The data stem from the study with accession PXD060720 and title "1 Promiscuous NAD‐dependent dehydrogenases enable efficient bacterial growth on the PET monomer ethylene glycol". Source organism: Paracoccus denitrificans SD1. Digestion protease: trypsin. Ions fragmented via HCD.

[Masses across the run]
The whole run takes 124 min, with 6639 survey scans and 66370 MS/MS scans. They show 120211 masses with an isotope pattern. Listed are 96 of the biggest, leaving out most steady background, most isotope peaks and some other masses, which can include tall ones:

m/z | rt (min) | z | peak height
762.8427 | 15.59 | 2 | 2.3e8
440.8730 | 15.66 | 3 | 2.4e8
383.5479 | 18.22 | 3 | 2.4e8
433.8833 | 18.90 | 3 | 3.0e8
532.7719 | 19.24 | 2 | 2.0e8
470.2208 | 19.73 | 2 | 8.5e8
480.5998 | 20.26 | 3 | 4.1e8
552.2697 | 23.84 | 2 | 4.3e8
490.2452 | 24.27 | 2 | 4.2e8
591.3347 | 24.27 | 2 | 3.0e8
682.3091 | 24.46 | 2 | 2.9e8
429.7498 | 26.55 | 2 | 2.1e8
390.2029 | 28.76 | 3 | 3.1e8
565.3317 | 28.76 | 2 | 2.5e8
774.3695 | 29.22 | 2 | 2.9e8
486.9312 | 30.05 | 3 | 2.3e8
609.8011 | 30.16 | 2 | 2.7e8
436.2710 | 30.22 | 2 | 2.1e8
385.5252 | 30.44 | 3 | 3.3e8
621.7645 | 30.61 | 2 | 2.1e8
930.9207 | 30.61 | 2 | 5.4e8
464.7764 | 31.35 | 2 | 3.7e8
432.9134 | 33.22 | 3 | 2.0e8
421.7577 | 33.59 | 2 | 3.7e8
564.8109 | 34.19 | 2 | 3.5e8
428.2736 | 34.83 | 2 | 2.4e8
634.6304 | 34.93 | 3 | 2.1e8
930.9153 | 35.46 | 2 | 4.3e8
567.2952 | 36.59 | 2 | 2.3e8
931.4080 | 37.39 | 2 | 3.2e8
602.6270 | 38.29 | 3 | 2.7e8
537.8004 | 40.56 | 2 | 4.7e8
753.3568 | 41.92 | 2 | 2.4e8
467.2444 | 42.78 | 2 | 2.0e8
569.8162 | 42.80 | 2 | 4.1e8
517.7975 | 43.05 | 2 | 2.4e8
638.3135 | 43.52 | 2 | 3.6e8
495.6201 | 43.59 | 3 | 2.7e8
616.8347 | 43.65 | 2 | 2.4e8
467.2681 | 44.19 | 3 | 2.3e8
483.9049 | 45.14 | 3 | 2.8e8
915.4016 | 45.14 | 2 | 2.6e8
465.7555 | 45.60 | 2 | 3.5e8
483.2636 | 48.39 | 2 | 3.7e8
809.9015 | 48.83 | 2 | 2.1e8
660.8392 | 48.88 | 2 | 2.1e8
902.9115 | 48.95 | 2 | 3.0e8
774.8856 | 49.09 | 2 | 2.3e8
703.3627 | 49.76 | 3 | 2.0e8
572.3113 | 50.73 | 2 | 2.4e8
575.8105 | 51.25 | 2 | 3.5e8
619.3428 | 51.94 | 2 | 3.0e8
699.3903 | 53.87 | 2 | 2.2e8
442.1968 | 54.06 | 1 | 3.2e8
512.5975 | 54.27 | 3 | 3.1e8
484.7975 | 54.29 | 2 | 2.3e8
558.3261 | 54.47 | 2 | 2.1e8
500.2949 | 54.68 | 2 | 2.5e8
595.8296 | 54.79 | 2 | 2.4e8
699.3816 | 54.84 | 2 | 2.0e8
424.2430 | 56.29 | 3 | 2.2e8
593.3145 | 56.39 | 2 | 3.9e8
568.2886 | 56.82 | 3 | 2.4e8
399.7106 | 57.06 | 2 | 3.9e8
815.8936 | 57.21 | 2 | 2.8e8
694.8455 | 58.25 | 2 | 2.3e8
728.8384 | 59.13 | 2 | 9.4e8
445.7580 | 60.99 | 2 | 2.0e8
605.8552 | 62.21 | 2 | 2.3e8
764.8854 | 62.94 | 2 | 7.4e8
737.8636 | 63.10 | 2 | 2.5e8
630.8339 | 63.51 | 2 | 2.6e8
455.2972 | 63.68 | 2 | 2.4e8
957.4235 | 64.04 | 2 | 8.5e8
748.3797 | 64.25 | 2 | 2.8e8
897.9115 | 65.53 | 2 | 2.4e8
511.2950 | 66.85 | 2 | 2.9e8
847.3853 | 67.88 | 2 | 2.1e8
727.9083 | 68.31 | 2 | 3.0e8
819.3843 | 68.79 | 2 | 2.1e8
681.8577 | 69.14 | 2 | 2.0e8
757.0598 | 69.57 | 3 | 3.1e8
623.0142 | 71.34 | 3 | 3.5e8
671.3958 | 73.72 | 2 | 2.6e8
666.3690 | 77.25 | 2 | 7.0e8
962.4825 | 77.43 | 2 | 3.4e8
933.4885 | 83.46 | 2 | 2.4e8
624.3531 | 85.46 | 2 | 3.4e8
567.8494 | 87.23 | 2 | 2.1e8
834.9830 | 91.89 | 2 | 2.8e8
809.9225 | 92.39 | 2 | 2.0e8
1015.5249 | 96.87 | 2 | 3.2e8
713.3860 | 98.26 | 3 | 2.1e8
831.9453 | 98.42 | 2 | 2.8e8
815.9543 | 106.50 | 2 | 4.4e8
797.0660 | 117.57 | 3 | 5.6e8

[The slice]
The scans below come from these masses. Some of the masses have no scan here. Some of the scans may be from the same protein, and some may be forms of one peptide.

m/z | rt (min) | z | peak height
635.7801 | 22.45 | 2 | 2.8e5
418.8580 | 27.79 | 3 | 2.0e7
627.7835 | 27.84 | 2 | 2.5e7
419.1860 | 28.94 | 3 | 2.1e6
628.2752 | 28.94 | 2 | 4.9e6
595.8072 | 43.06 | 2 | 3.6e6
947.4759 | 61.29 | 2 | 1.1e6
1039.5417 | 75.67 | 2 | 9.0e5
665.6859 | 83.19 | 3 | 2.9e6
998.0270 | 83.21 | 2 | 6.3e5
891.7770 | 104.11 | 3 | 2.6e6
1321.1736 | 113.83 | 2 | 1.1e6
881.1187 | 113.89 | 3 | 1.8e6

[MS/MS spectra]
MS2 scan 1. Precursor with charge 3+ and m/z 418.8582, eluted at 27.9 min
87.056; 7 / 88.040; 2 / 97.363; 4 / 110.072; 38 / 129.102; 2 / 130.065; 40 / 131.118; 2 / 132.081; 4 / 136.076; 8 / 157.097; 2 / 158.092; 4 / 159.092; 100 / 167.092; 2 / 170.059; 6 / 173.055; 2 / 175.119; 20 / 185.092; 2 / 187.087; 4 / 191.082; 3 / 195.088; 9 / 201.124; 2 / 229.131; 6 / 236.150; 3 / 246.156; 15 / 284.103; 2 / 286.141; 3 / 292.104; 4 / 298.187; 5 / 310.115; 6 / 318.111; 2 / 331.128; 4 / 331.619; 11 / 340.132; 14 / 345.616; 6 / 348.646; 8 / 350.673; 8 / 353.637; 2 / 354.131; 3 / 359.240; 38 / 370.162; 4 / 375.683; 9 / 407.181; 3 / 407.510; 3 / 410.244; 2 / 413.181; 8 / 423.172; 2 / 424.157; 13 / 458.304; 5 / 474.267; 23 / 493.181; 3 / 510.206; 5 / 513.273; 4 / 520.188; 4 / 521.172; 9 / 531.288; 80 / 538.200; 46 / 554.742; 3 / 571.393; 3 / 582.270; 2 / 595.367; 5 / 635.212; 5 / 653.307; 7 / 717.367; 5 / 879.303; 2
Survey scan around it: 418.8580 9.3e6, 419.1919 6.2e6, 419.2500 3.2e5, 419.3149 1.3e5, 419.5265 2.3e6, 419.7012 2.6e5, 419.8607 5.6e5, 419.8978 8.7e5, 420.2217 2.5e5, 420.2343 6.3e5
Peptide matches:
  HGDNNWGDIAR (99%)
Protein: L-aspartate-binding protein / L-glutamate-binding protein / L-glutamine-binding protein / L-asparagine-binding protein (Pden_0793, A1B061)
Matched peaks: 87.056: immonium N, 88.040: immonium D, 110.072: immonium H, 158.092: y1-NH3, 159.092: immonium W, 167.092: a2, 173.055: internal-GD, 175.119: y1, 195.088: b2, 229.131: y2-NH3, 246.156: y2, 286.141: internal-GDI, 292.104: b3-H2O, 310.115: b3, 350.673: y6-NH3²⁺, 353.637: b6-H2O²⁺, 354.131: b6-NH3²⁺, 359.240: y3, 413.181: precursor-NH3³⁺, 424.157: b4, 474.267: y4, 510.206: a5, 513.273: y5-H2O, 520.188: b5-H2O, 521.172: b5-NH3, 531.288: y5, 538.200: b5, 717.367: y6, 879.303: b8-NH3

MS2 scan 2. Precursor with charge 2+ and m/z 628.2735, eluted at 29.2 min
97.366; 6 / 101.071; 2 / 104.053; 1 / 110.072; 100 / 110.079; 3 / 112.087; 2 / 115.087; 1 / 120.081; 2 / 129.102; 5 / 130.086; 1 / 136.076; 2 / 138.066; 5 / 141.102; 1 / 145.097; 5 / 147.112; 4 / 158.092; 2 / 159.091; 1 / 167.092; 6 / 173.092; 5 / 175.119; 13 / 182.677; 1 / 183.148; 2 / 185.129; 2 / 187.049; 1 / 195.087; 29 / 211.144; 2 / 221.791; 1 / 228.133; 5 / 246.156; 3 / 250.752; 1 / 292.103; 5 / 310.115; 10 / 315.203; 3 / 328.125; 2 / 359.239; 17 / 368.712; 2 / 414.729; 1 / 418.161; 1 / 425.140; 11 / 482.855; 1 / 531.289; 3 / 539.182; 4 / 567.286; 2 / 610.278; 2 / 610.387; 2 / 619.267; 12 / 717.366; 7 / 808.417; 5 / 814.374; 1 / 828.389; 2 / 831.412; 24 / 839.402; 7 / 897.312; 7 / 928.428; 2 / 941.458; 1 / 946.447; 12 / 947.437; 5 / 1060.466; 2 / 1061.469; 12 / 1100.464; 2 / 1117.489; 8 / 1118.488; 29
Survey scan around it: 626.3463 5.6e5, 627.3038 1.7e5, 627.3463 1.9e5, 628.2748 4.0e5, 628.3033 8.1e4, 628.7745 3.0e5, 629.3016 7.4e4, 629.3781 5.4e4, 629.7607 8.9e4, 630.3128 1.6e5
Relative to scan 1, this peptide measures about 0.98 Da heavier. The peaks in common include scan 1's b2, b3, y1, y2, y3, y5 and y6. Moved by the same mass: that scan's b4 to 425.140, b5 to 539.182.
Peptide matches:
  HGDN[Deamidated]NWGDIAR (99%)
Protein: L-aspartate-binding protein / L-glutamate-binding protein / L-glutamine-binding protein / L-asparagine-binding protein (Pden_0793, A1B061)
Matched peaks: 110.072: immonium H, 112.087: immonium R-NH3, 158.092: y1-NH3, 159.091: immonium W, 167.092: a2, 175.119: y1, 185.129: internal-IA, 195.087: b2, 246.156: y2, 292.103: b3-H2O, 310.115: b3, 359.239: y3, 425.140: b4, 531.289: y5, 539.182: b5, 619.267: precursor-H2O²⁺, 717.366: y6, 831.412: y7, 897.312: b8, 928.428: y8-H2O, 946.447: y8, 1061.469: y9, 1118.488: y10

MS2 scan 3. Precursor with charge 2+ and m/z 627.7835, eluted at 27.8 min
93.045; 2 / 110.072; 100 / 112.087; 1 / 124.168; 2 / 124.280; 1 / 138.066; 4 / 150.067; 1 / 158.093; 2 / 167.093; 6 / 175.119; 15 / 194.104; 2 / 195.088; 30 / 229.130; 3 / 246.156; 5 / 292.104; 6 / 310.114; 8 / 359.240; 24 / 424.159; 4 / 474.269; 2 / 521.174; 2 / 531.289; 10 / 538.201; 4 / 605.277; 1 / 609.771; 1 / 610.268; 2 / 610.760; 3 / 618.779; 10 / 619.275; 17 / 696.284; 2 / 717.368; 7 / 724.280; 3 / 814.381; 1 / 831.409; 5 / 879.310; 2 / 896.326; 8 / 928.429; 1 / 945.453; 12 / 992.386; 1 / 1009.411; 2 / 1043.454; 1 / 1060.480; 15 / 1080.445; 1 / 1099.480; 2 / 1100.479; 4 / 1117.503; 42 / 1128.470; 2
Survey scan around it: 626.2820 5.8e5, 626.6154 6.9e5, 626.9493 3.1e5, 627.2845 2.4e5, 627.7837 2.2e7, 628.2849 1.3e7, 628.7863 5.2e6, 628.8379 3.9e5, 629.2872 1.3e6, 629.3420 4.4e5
Same neutral mass as scan 1, at another charge and at about the same time. Shared peaks include scan 1's b4, b5, y1, y2, y3, y4, y5 and y6.
Peptide matches:
  HGDNNWGDIAR (99%)
Protein: L-aspartate-binding protein / L-glutamate-binding protein / L-glutamine-binding protein / L-asparagine-binding protein (Pden_0793, A1B061)
Matched peaks: 110.072: immonium H, 112.087: immonium R-NH3, 158.093: y1-NH3, 167.093: a2, 175.119: y1, 195.088: b2, 229.130: y2-NH3, 246.156: y2, 292.104: b3-H2O, 310.114: b3, 359.240: y3, 424.159: b4, 474.269: y4, 521.174: b5-NH3, 531.289: y5, 538.201: b5, 618.779: precursor-H2O²⁺, 619.275: precursor-NH3²⁺, 696.284: a6, 717.368: y6, 724.280: b6, 814.381: y7-NH3, 831.409: y7, 896.326: b8, 928.429: y8-NH3, 945.453: y8, 992.386: b9-NH3, 1009.411: b9, 1043.454: y9-NH3, 1060.480: y9, 1080.445: b10, 1100.479: y10-NH3, 1117.503: y10

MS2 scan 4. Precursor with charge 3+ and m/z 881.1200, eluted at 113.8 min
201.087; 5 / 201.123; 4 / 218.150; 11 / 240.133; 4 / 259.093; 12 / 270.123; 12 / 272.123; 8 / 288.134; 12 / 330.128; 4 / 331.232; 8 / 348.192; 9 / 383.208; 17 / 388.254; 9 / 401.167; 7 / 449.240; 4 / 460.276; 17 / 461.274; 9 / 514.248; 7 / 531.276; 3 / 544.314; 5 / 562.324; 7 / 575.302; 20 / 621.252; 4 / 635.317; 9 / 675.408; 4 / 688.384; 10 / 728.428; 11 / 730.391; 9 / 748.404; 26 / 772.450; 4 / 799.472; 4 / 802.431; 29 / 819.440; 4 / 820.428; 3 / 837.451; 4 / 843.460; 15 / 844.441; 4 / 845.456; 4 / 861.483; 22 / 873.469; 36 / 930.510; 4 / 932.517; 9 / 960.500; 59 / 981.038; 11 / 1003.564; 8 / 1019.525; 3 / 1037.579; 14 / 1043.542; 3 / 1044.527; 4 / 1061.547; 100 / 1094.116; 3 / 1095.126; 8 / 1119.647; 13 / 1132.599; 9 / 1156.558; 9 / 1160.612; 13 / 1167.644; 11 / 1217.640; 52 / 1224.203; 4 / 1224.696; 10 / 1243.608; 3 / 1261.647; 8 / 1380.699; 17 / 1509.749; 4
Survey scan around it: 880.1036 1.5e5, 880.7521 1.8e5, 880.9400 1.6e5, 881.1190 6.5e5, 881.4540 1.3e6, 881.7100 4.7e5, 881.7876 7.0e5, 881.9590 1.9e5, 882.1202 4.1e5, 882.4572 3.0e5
Peptide matches:
  WTLYALIAAEEYGVTSANIDELAK (99%)
Protein: L-aspartate-binding protein / L-glutamate-binding protein / L-glutamine-binding protein / L-asparagine-binding protein (Pden_0793, A1B061)
Matched peaks: 201.087: internal-AE, 201.123: y2-NH3, 218.150: y2, 259.093: internal-EE, 270.123: b2-H2O, 272.123: internal-AAE, 288.134: b2, 330.128: internal-AEE, 331.232: y3, 348.192: internal-LYA, 383.208: b3-H2O, 401.167: internal-AAEE, 449.240: internal-TLYA, 460.276: y4, 461.274: internal-LYAL, 531.276: y10²⁺, 575.302: y5, 635.317: b5, 688.384: y6, 730.391: b6-H2O, 748.404: b6, 802.431: y7, 861.483: b7, 873.469: y8, 932.517: b8, 960.500: y9, 1003.564: b9, 1043.542: y10-H2O, 1044.527: y10-NH3, 1061.547: y10, 1132.599: b10, 1160.612: y11, 1217.640: y12, 1261.647: b11, 1380.699: y13, 1509.749: y14

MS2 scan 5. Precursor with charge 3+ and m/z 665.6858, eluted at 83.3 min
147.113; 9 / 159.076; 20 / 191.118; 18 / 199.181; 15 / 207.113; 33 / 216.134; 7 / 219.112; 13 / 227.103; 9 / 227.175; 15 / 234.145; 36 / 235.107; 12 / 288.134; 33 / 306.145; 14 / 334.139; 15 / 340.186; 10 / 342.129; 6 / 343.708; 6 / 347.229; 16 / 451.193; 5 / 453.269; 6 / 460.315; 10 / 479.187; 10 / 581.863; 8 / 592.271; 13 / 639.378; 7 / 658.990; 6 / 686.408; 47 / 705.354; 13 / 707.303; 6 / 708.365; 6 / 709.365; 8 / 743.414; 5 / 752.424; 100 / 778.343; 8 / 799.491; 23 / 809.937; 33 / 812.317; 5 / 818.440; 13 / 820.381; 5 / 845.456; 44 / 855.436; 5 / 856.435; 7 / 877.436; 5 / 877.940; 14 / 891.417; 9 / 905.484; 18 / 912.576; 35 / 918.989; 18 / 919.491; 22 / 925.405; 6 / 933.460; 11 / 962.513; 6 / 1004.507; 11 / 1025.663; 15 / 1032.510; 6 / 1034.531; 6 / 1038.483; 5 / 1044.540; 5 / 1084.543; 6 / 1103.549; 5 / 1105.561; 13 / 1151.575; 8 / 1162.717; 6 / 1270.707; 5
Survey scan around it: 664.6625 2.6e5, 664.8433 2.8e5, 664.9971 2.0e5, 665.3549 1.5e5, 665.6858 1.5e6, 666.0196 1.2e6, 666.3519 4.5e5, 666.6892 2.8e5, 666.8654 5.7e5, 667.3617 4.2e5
Peptide matches:
  ASFADPEN[Deamidated]HIILPEIISK (98%)
Protein: L-aspartate-binding protein / L-glutamate-binding protein / L-glutamine-binding protein / L-asparagine-binding protein (Pden_0793, A1B061)
Matched peaks: 147.113: y1, 159.076: b2, 191.118: internal-FA-CO, 199.181: internal-II-CO, 207.113: internal-SF-CO, 216.134: y2-H2O, 219.112: internal-FA, 227.103: internal-PE, 227.175: internal-II, 234.145: y2, 235.107: internal-SF, 288.134: b3-H2O, 306.145: b3, 334.139: internal-FAD, 340.186: internal-LPE, 342.129: internal-DPE, 343.708: y6²⁺, 347.229: y3, 453.269: internal-ILPE, 460.315: y4, 479.187: internal-PEN[Deamidated]H, 581.863: y10²⁺, 592.271: internal-PEN[Deamidated]HI, 639.378: y11²⁺, 686.408: y6, 705.354: internal-PEN[Deamidated]HII, 743.414: y13-H2O²⁺, 752.424: y13²⁺, 799.491: y7, 809.937: y14²⁺, 845.456: y15²⁺, 912.576: y8, 918.989: y16²⁺, 919.491: y16²⁺ 13C, 962.513: y17²⁺, 1025.663: y9, 1162.717: y10

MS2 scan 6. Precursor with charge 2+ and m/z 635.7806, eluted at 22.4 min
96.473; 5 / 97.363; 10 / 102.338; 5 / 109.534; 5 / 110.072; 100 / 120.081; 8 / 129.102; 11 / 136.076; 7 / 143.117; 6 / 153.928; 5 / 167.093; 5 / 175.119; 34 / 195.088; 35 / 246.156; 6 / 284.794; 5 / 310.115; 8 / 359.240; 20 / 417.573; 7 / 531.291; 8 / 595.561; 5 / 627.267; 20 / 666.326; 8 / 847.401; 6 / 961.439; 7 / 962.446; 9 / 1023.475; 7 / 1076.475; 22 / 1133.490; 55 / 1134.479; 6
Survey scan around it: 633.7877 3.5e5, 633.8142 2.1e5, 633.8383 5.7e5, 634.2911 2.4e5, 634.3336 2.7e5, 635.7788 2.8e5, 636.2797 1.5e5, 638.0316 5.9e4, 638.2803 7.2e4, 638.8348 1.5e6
Compared with scan 1, this peptide measures about 15.99 Da heavier. Shared peaks include scan 1's b2, b3, y1, y2, y3 and y5.
Peptide matches:
  HGDNNW[Oxidation]GDIAR (70%)
Protein: L-aspartate-binding protein / L-glutamate-binding protein / L-glutamine-binding protein / L-asparagine-binding protein (Pden_0793, A1B061), if the peptide is right
Matched peaks: 110.072: immonium H, 167.093: a2, 175.119: y1, 195.088: b2, 246.156: y2, 310.115: b3, 359.240: y3, 531.291: y5, 627.267: precursor-NH3²⁺, 847.401: y7, 961.439: y8, 962.446: y8 13C, 1076.475: y9, 1133.490: y10

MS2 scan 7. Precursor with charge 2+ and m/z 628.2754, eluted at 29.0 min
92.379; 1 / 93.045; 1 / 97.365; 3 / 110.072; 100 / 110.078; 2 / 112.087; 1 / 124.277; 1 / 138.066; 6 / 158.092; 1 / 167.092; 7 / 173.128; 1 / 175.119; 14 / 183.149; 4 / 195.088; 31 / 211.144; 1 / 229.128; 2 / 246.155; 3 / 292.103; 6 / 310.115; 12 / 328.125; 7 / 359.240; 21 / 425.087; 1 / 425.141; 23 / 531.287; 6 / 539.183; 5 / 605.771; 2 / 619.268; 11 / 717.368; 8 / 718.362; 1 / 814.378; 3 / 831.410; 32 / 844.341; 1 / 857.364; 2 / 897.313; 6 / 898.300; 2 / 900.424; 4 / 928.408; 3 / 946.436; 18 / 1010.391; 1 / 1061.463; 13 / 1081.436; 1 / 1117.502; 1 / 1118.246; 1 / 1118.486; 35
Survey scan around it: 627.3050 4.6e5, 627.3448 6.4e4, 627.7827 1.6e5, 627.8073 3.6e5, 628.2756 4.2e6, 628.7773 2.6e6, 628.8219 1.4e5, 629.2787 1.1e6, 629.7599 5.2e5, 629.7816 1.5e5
The same precursor as scan 2 and at about the same time. The peaks in common include scan 2's y2, y3, y5, y6, y7, y8, y9 and y10.
Peptide matches:
  HGDN[Deamidated]NWGDIAR (99%)
Protein: L-aspartate-binding protein / L-glutamate-binding protein / L-glutamine-binding protein / L-asparagine-binding protein (Pden_0793, A1B061)
Matched peaks: 110.072: immonium H, 112.087: immonium R-NH3, 158.092: y1-NH3, 167.092: a2, 175.119: y1, 195.088: b2, 229.128: y2-NH3, 246.155: y2, 292.103: b3-H2O, 310.115: b3, 359.240: y3, 425.141: b4, 531.287: y5, 539.183: b5, 619.268: precursor-H2O²⁺, 717.368: y6, 814.378: y7-NH3, 831.410: y7, 897.313: b8, 946.436: y8, 1010.391: b9, 1061.463: y9, 1081.436: b10, 1118.486: y10

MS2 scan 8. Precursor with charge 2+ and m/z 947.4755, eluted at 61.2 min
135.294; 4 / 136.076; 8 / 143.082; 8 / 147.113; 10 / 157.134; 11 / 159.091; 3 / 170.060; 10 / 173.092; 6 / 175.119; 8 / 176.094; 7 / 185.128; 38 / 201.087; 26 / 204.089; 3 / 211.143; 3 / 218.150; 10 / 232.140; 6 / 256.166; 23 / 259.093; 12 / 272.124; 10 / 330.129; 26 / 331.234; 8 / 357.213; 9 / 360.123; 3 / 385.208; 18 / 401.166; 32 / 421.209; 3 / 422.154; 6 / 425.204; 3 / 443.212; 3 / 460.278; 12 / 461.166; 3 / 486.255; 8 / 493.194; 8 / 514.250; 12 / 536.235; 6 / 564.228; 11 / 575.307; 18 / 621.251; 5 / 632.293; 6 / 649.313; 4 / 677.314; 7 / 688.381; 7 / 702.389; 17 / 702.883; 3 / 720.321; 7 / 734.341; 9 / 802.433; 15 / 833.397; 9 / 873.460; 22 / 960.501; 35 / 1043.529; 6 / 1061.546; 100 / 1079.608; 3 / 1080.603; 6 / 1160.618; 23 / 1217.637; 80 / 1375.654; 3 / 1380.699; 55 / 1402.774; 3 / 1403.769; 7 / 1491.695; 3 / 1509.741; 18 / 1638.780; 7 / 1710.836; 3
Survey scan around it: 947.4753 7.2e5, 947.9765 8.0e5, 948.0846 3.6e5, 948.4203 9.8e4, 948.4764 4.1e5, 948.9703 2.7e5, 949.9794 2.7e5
Relative to scan 4, this peptide measures about 747.40 Da lighter. Recurring here: that scan's y7, y8, y9, y10, y11, y12, y13 and y14. Shifted by that mass: scan 4's b9 to 256.166 (b3 here), b11 to 514.250 (b5 here).
Peptide matches:
  IAAEEYGVTSANIDELAK (99%)
Protein: L-aspartate-binding protein / L-glutamate-binding protein / L-glutamine-binding protein / L-asparagine-binding protein (Pden_0793, A1B061)
Matched peaks: 136.076: immonium Y, 143.082: internal-AA, 147.113: y1, 157.134: a2, 173.092: internal-AE-CO, 185.128: b2, 201.087: internal-AE, 218.150: y2, 256.166: b3, 259.093: internal-EE, 272.124: internal-AAE, 330.129: internal-AEE, 331.234: y3, 357.213: a4, 385.208: b4, 401.166: internal-AAEE, 421.209: internal-YGVT, 422.154: internal-EEY, 460.278: y4, 486.255: a5, 493.194: internal-AEEY, 514.250: b5, 575.307: y5, 677.314: b6, 688.381: y6, 734.341: b7, 802.433: y7, 833.397: b8, 873.460: y8, 960.501: y9, 1043.529: y10-H2O, 1061.546: y10, 1160.618: y11, 1217.637: y12, 1380.699: y13, 1509.741: y14, 1638.780: y15

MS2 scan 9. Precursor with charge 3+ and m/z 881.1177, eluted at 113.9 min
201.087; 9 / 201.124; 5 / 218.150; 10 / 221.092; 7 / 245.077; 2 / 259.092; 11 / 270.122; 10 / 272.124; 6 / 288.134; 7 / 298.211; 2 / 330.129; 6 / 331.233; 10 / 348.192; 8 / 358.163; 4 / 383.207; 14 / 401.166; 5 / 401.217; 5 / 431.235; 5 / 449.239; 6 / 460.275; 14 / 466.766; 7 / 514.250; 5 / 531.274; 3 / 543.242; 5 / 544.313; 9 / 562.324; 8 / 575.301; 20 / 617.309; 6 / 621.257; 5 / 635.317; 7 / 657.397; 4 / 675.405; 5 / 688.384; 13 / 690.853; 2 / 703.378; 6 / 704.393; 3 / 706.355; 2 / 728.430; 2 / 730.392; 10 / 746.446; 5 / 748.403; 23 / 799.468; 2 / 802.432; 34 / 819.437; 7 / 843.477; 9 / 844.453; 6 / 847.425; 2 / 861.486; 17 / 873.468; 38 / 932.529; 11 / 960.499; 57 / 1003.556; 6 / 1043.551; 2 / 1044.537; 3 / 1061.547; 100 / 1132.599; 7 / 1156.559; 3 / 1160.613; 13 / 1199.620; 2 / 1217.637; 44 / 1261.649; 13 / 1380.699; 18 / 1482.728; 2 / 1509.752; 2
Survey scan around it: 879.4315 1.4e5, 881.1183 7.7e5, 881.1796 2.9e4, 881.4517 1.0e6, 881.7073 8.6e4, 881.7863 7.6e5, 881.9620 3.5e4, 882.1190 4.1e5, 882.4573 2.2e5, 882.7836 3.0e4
The same precursor as scan 4 and at about the same time. Shared peaks include scan 4's y8, y9, y10, y10²⁺, y11, y12, y13 and y14.
Peptide matches:
  WTLYALIAAEEYGVTSANIDELAK (99%)
Protein: L-aspartate-binding protein / L-glutamate-binding protein / L-glutamine-binding protein / L-asparagine-binding protein (Pden_0793, A1B061)
Matched peaks: 201.087: internal-AE, 201.124: y2-NH3, 218.150: y2, 221.092: internal-YG, 245.077: internal-DE, 259.092: internal-EE, 270.122: b2-H2O, 272.124: internal-AAE, 288.134: b2, 298.211: internal-ALI, 330.129: internal-AEE, 331.233: y3, 348.192: internal-LYA, 358.163: internal-IDE, 383.207: b3-H2O, 401.166: internal-AAEE, 401.217: b3, 449.239: internal-TLYA, 460.275: y4, 531.274: y10²⁺, 575.301: y5, 617.309: b5-H2O, 635.317: b5, 688.384: y6, 690.853: y13²⁺, 730.392: b6-H2O, 748.403: b6, 802.432: y7, 843.477: b7-H2O, 861.486: b7, 873.468: y8, 932.529: b8, 960.499: y9, 1003.556: b9, 1061.547: y10, 1132.599: b10, 1160.613: y11, 1199.620: y12-H2O, 1217.637: y12, 1261.649: b11, 1380.699: y13, 1509.752: y14

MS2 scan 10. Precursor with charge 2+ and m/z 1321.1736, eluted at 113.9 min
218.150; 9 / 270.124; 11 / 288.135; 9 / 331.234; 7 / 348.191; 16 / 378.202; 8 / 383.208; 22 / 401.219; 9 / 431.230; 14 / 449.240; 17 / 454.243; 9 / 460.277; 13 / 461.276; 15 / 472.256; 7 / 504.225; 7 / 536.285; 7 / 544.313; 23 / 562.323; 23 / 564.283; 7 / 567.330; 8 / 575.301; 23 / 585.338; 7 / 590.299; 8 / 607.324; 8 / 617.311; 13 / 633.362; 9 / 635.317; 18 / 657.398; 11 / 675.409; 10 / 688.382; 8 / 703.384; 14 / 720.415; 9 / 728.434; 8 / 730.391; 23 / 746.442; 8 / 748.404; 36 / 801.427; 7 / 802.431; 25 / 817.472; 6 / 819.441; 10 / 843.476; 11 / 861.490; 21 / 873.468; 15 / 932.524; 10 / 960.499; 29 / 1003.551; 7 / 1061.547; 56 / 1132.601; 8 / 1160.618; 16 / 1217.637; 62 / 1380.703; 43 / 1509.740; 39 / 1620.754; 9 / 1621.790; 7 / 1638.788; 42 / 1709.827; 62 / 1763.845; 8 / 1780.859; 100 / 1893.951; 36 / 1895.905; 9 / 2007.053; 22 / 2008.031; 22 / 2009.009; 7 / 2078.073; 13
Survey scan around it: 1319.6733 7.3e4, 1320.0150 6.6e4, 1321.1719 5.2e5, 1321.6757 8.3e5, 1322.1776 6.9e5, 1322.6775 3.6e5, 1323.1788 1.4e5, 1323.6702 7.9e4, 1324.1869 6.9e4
Same neutral mass as scan 9, at another charge and at about the same time. Recurring here: scan 9's y7, y8, y9, y10, y11, y12, y13 and y14.
Peptide matches:
  WTLYALIAAEEYGVTSANIDELAK (98%)
Protein: L-aspartate-binding protein / L-glutamate-binding protein / L-glutamine-binding protein / L-asparagine-binding protein (Pden_0793, A1B061)
Matched peaks: 218.150: y2, 270.124: b2-H2O, 288.135: b2, 331.234: y3, 348.191: internal-LYA, 378.202: internal-TLY, 383.208: b3-H2O, 401.219: b3, 449.240: internal-TLYA, 460.277: y4, 461.276: internal-LYAL, 536.285: a4, 564.283: b4, 575.301: y5, 607.324: a5, 617.311: b5-H2O, 635.317: b5, 688.382: y6, 730.391: b6-H2O, 748.404: b6, 802.431: y7, 843.476: b7-H2O, 861.490: b7, 873.468: y8, 932.524: b8, 960.499: y9, 1003.551: b9, 1061.547: y10, 1132.601: b10, 1160.618: y11, 1217.637: y12, 1380.703: y13, 1509.740: y14, 1638.788: y15, 1709.827: y16, 1763.845: y17-NH3, 1780.859: y17, 1893.951: y18, 2078.073: y20

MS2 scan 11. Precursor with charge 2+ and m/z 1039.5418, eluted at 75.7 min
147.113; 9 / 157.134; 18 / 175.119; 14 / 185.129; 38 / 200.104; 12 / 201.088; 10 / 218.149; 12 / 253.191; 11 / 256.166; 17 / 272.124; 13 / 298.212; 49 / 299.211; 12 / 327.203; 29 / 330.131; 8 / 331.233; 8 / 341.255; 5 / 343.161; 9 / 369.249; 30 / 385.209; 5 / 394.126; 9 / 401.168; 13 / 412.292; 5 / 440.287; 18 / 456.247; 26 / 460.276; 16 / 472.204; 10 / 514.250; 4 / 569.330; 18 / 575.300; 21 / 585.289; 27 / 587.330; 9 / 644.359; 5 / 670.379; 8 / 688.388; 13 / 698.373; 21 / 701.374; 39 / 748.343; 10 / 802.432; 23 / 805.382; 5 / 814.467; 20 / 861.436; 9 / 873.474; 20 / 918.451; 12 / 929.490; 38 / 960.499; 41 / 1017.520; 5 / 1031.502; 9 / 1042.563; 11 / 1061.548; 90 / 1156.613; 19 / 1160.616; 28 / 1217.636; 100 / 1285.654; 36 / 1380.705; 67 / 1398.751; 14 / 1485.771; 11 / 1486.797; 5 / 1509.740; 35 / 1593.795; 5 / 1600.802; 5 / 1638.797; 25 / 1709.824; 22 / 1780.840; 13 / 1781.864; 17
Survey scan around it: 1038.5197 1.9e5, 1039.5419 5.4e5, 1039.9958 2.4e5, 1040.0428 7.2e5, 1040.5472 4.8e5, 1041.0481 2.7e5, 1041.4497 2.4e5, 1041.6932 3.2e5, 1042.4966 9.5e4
Compared with scan 8, this peptide measures about 184.13 Da heavier. Recurring here: scan 8's y8, y9, y10, y11, y12, y13, y14 and y15. Moved by the same mass: that scan's b3 to 440.287 (b5 here), b4 to 569.330 (b6 here), b5 to 698.373 (b7 here), b6 to 861.436 (b8 here), b8 to 1017.520 (b10 here).
Peptide matches:
  ALIAAEEYGVTSANIDELAK (90%)
Protein: L-aspartate-binding protein / L-glutamate-binding protein / L-glutamine-binding protein / L-asparagine-binding protein (Pden_0793, A1B061)
Matched peaks: 147.113: y1, 157.134: a2, 185.129: b2, 201.088: internal-AE, 218.149: y2, 256.166: internal-IAA, 272.124: internal-AAE, 298.212: b3, 330.131: internal-AEE, 331.233: y3, 341.255: a4, 343.161: internal-NID, 369.249: b4, 385.209: internal-IAAE, 401.168: internal-AAEE, 412.292: a5, 440.287: b5, 460.276: y4, 472.204: internal-NIDE, 569.330: b6, 575.300: y5, 670.379: y6-H2O, 688.388: y6, 698.373: b7, 802.432: y7, 861.436: b8, 873.474: y8, 918.451: b9, 960.499: y9, 1017.520: b10, 1061.548: y10, 1160.616: y11, 1217.636: y12, 1380.705: y13, 1485.771: b15-H2O, 1509.740: y14, 1638.797: y15, 1709.824: y16

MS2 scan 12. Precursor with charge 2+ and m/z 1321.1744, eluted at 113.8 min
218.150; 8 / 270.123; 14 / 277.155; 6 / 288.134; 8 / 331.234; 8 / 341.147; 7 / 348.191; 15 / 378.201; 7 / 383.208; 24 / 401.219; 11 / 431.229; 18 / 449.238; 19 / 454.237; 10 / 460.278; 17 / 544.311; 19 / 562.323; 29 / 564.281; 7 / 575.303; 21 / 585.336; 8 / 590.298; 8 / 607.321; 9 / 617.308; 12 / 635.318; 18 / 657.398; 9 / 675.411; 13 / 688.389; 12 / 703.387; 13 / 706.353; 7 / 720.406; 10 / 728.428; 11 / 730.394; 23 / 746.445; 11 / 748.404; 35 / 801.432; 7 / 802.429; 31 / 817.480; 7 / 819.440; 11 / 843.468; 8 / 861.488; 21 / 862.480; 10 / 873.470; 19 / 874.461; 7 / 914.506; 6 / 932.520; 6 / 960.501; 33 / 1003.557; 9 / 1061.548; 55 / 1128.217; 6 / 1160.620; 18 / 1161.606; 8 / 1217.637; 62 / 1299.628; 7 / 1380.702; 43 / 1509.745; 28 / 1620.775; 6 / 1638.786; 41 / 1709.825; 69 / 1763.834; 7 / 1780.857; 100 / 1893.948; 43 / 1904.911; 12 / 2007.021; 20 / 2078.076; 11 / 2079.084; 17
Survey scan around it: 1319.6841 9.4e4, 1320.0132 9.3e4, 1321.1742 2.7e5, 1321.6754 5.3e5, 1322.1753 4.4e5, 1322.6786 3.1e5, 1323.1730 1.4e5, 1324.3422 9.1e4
Same precursor as scan 10 and at about the same time. Recurring here: scan 10's y12, y13, y14, y15, y16, y17, y18 and y20.
Peptide matches:
  WTLYALIAAEEYGVTSANIDELAK (98%)
Protein: L-aspartate-binding protein / L-glutamate-binding protein / L-glutamine-binding protein / L-asparagine-binding protein (Pden_0793, A1B061)
Matched peaks: 218.150: y2, 270.123: b2-H2O, 277.155: internal-LY, 288.134: b2, 331.234: y3, 348.191: internal-LYA, 378.201: internal-TLY, 383.208: b3-H2O, 401.219: b3, 449.238: internal-TLYA, 460.278: y4, 564.281: b4, 575.303: y5, 607.321: a5, 617.308: b5-H2O, 635.318: b5, 688.389: y6, 720.406: a6, 730.394: b6-H2O, 748.404: b6, 802.429: y7, 843.468: b7-H2O, 861.488: b7, 873.470: y8, 914.506: b8-H2O, 932.520: b8, 960.501: y9, 1003.557: b9, 1061.548: y10, 1160.620: y11, 1217.637: y12, 1380.702: y13, 1509.745: y14, 1620.775: y15-H2O, 1638.786: y15, 1709.825: y16, 1763.834: y17-NH3, 1780.857: y17, 1893.948: y18, 2007.021: y19, 2078.076: y20, 2079.084: y20 13C

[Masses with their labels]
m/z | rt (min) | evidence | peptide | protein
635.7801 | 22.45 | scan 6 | HGDNNW[Oxidation]GDIAR (uncertain) | L-aspartate-binding protein / L-glutamate-binding protein / L-glutamine-binding protein / L-asparagine-binding protein (A1B061), if the peptide is right
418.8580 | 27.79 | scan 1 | HGDNNWGDIAR | L-aspartate-binding protein / L-glutamate-binding protein / L-glutamine-binding protein / L-asparagine-binding protein (A1B061)
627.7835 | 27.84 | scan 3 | HGDNNWGDIAR | L-aspartate-binding protein / L-glutamate-binding protein / L-glutamine-binding protein / L-asparagine-binding protein (A1B061)
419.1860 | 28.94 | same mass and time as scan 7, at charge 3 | HGDN[Deamidated]NWGDIAR | L-aspartate-binding protein / L-glutamate-binding protein / L-glutamine-binding protein / L-asparagine-binding protein (A1B061)
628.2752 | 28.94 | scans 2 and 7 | HGDN[Deamidated]NWGDIAR | L-aspartate-binding protein / L-glutamate-binding protein / L-glutamine-binding protein / L-asparagine-binding protein (A1B061)
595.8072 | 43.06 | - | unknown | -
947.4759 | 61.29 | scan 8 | IAAEEYGVTSANIDELAK | L-aspartate-binding protein / L-glutamate-binding protein / L-glutamine-binding protein / L-asparagine-binding protein (A1B061)
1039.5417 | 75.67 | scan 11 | ALIAAEEYGVTSANIDELAK | L-aspartate-binding protein / L-glutamate-binding protein / L-glutamine-binding protein / L-asparagine-binding protein (A1B061)
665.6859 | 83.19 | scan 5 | ASFADPEN[Deamidated]HIILPEIISK | L-aspartate-binding protein / L-glutamate-binding protein / L-glutamine-binding protein / L-asparagine-binding protein (A1B061)
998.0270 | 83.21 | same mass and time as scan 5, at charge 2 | ASFADPEN[Deamidated]HIILPEIISK | L-aspartate-binding protein / L-glutamate-binding protein / L-glutamine-binding protein / L-asparagine-binding protein (A1B061)
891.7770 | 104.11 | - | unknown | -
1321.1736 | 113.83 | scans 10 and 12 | WTLYALIAAEEYGVTSANIDELAK | L-aspartate-binding protein / L-glutamate-binding protein / L-glutamine-binding protein / L-asparagine-binding protein (A1B061)
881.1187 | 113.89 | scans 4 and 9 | WTLYALIAAEEYGVTSANIDELAK | L-aspartate-binding protein / L-glutamate-binding protein / L-glutamine-binding protein / L-asparagine-binding protein (A1B061)

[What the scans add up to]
- Scans 1, 2, 3, 4, 5, 7, 8, 9, 10, 11 and 12: 5 peptides of L-aspartate-binding protein / L-glutamate-binding protein / L-glutamine-binding protein / L-asparagine-binding protein (Pden_0793, A1B061). These scans cover residues 207-224 and 233-267 of its 341 residues. Scan 6 may belong here too.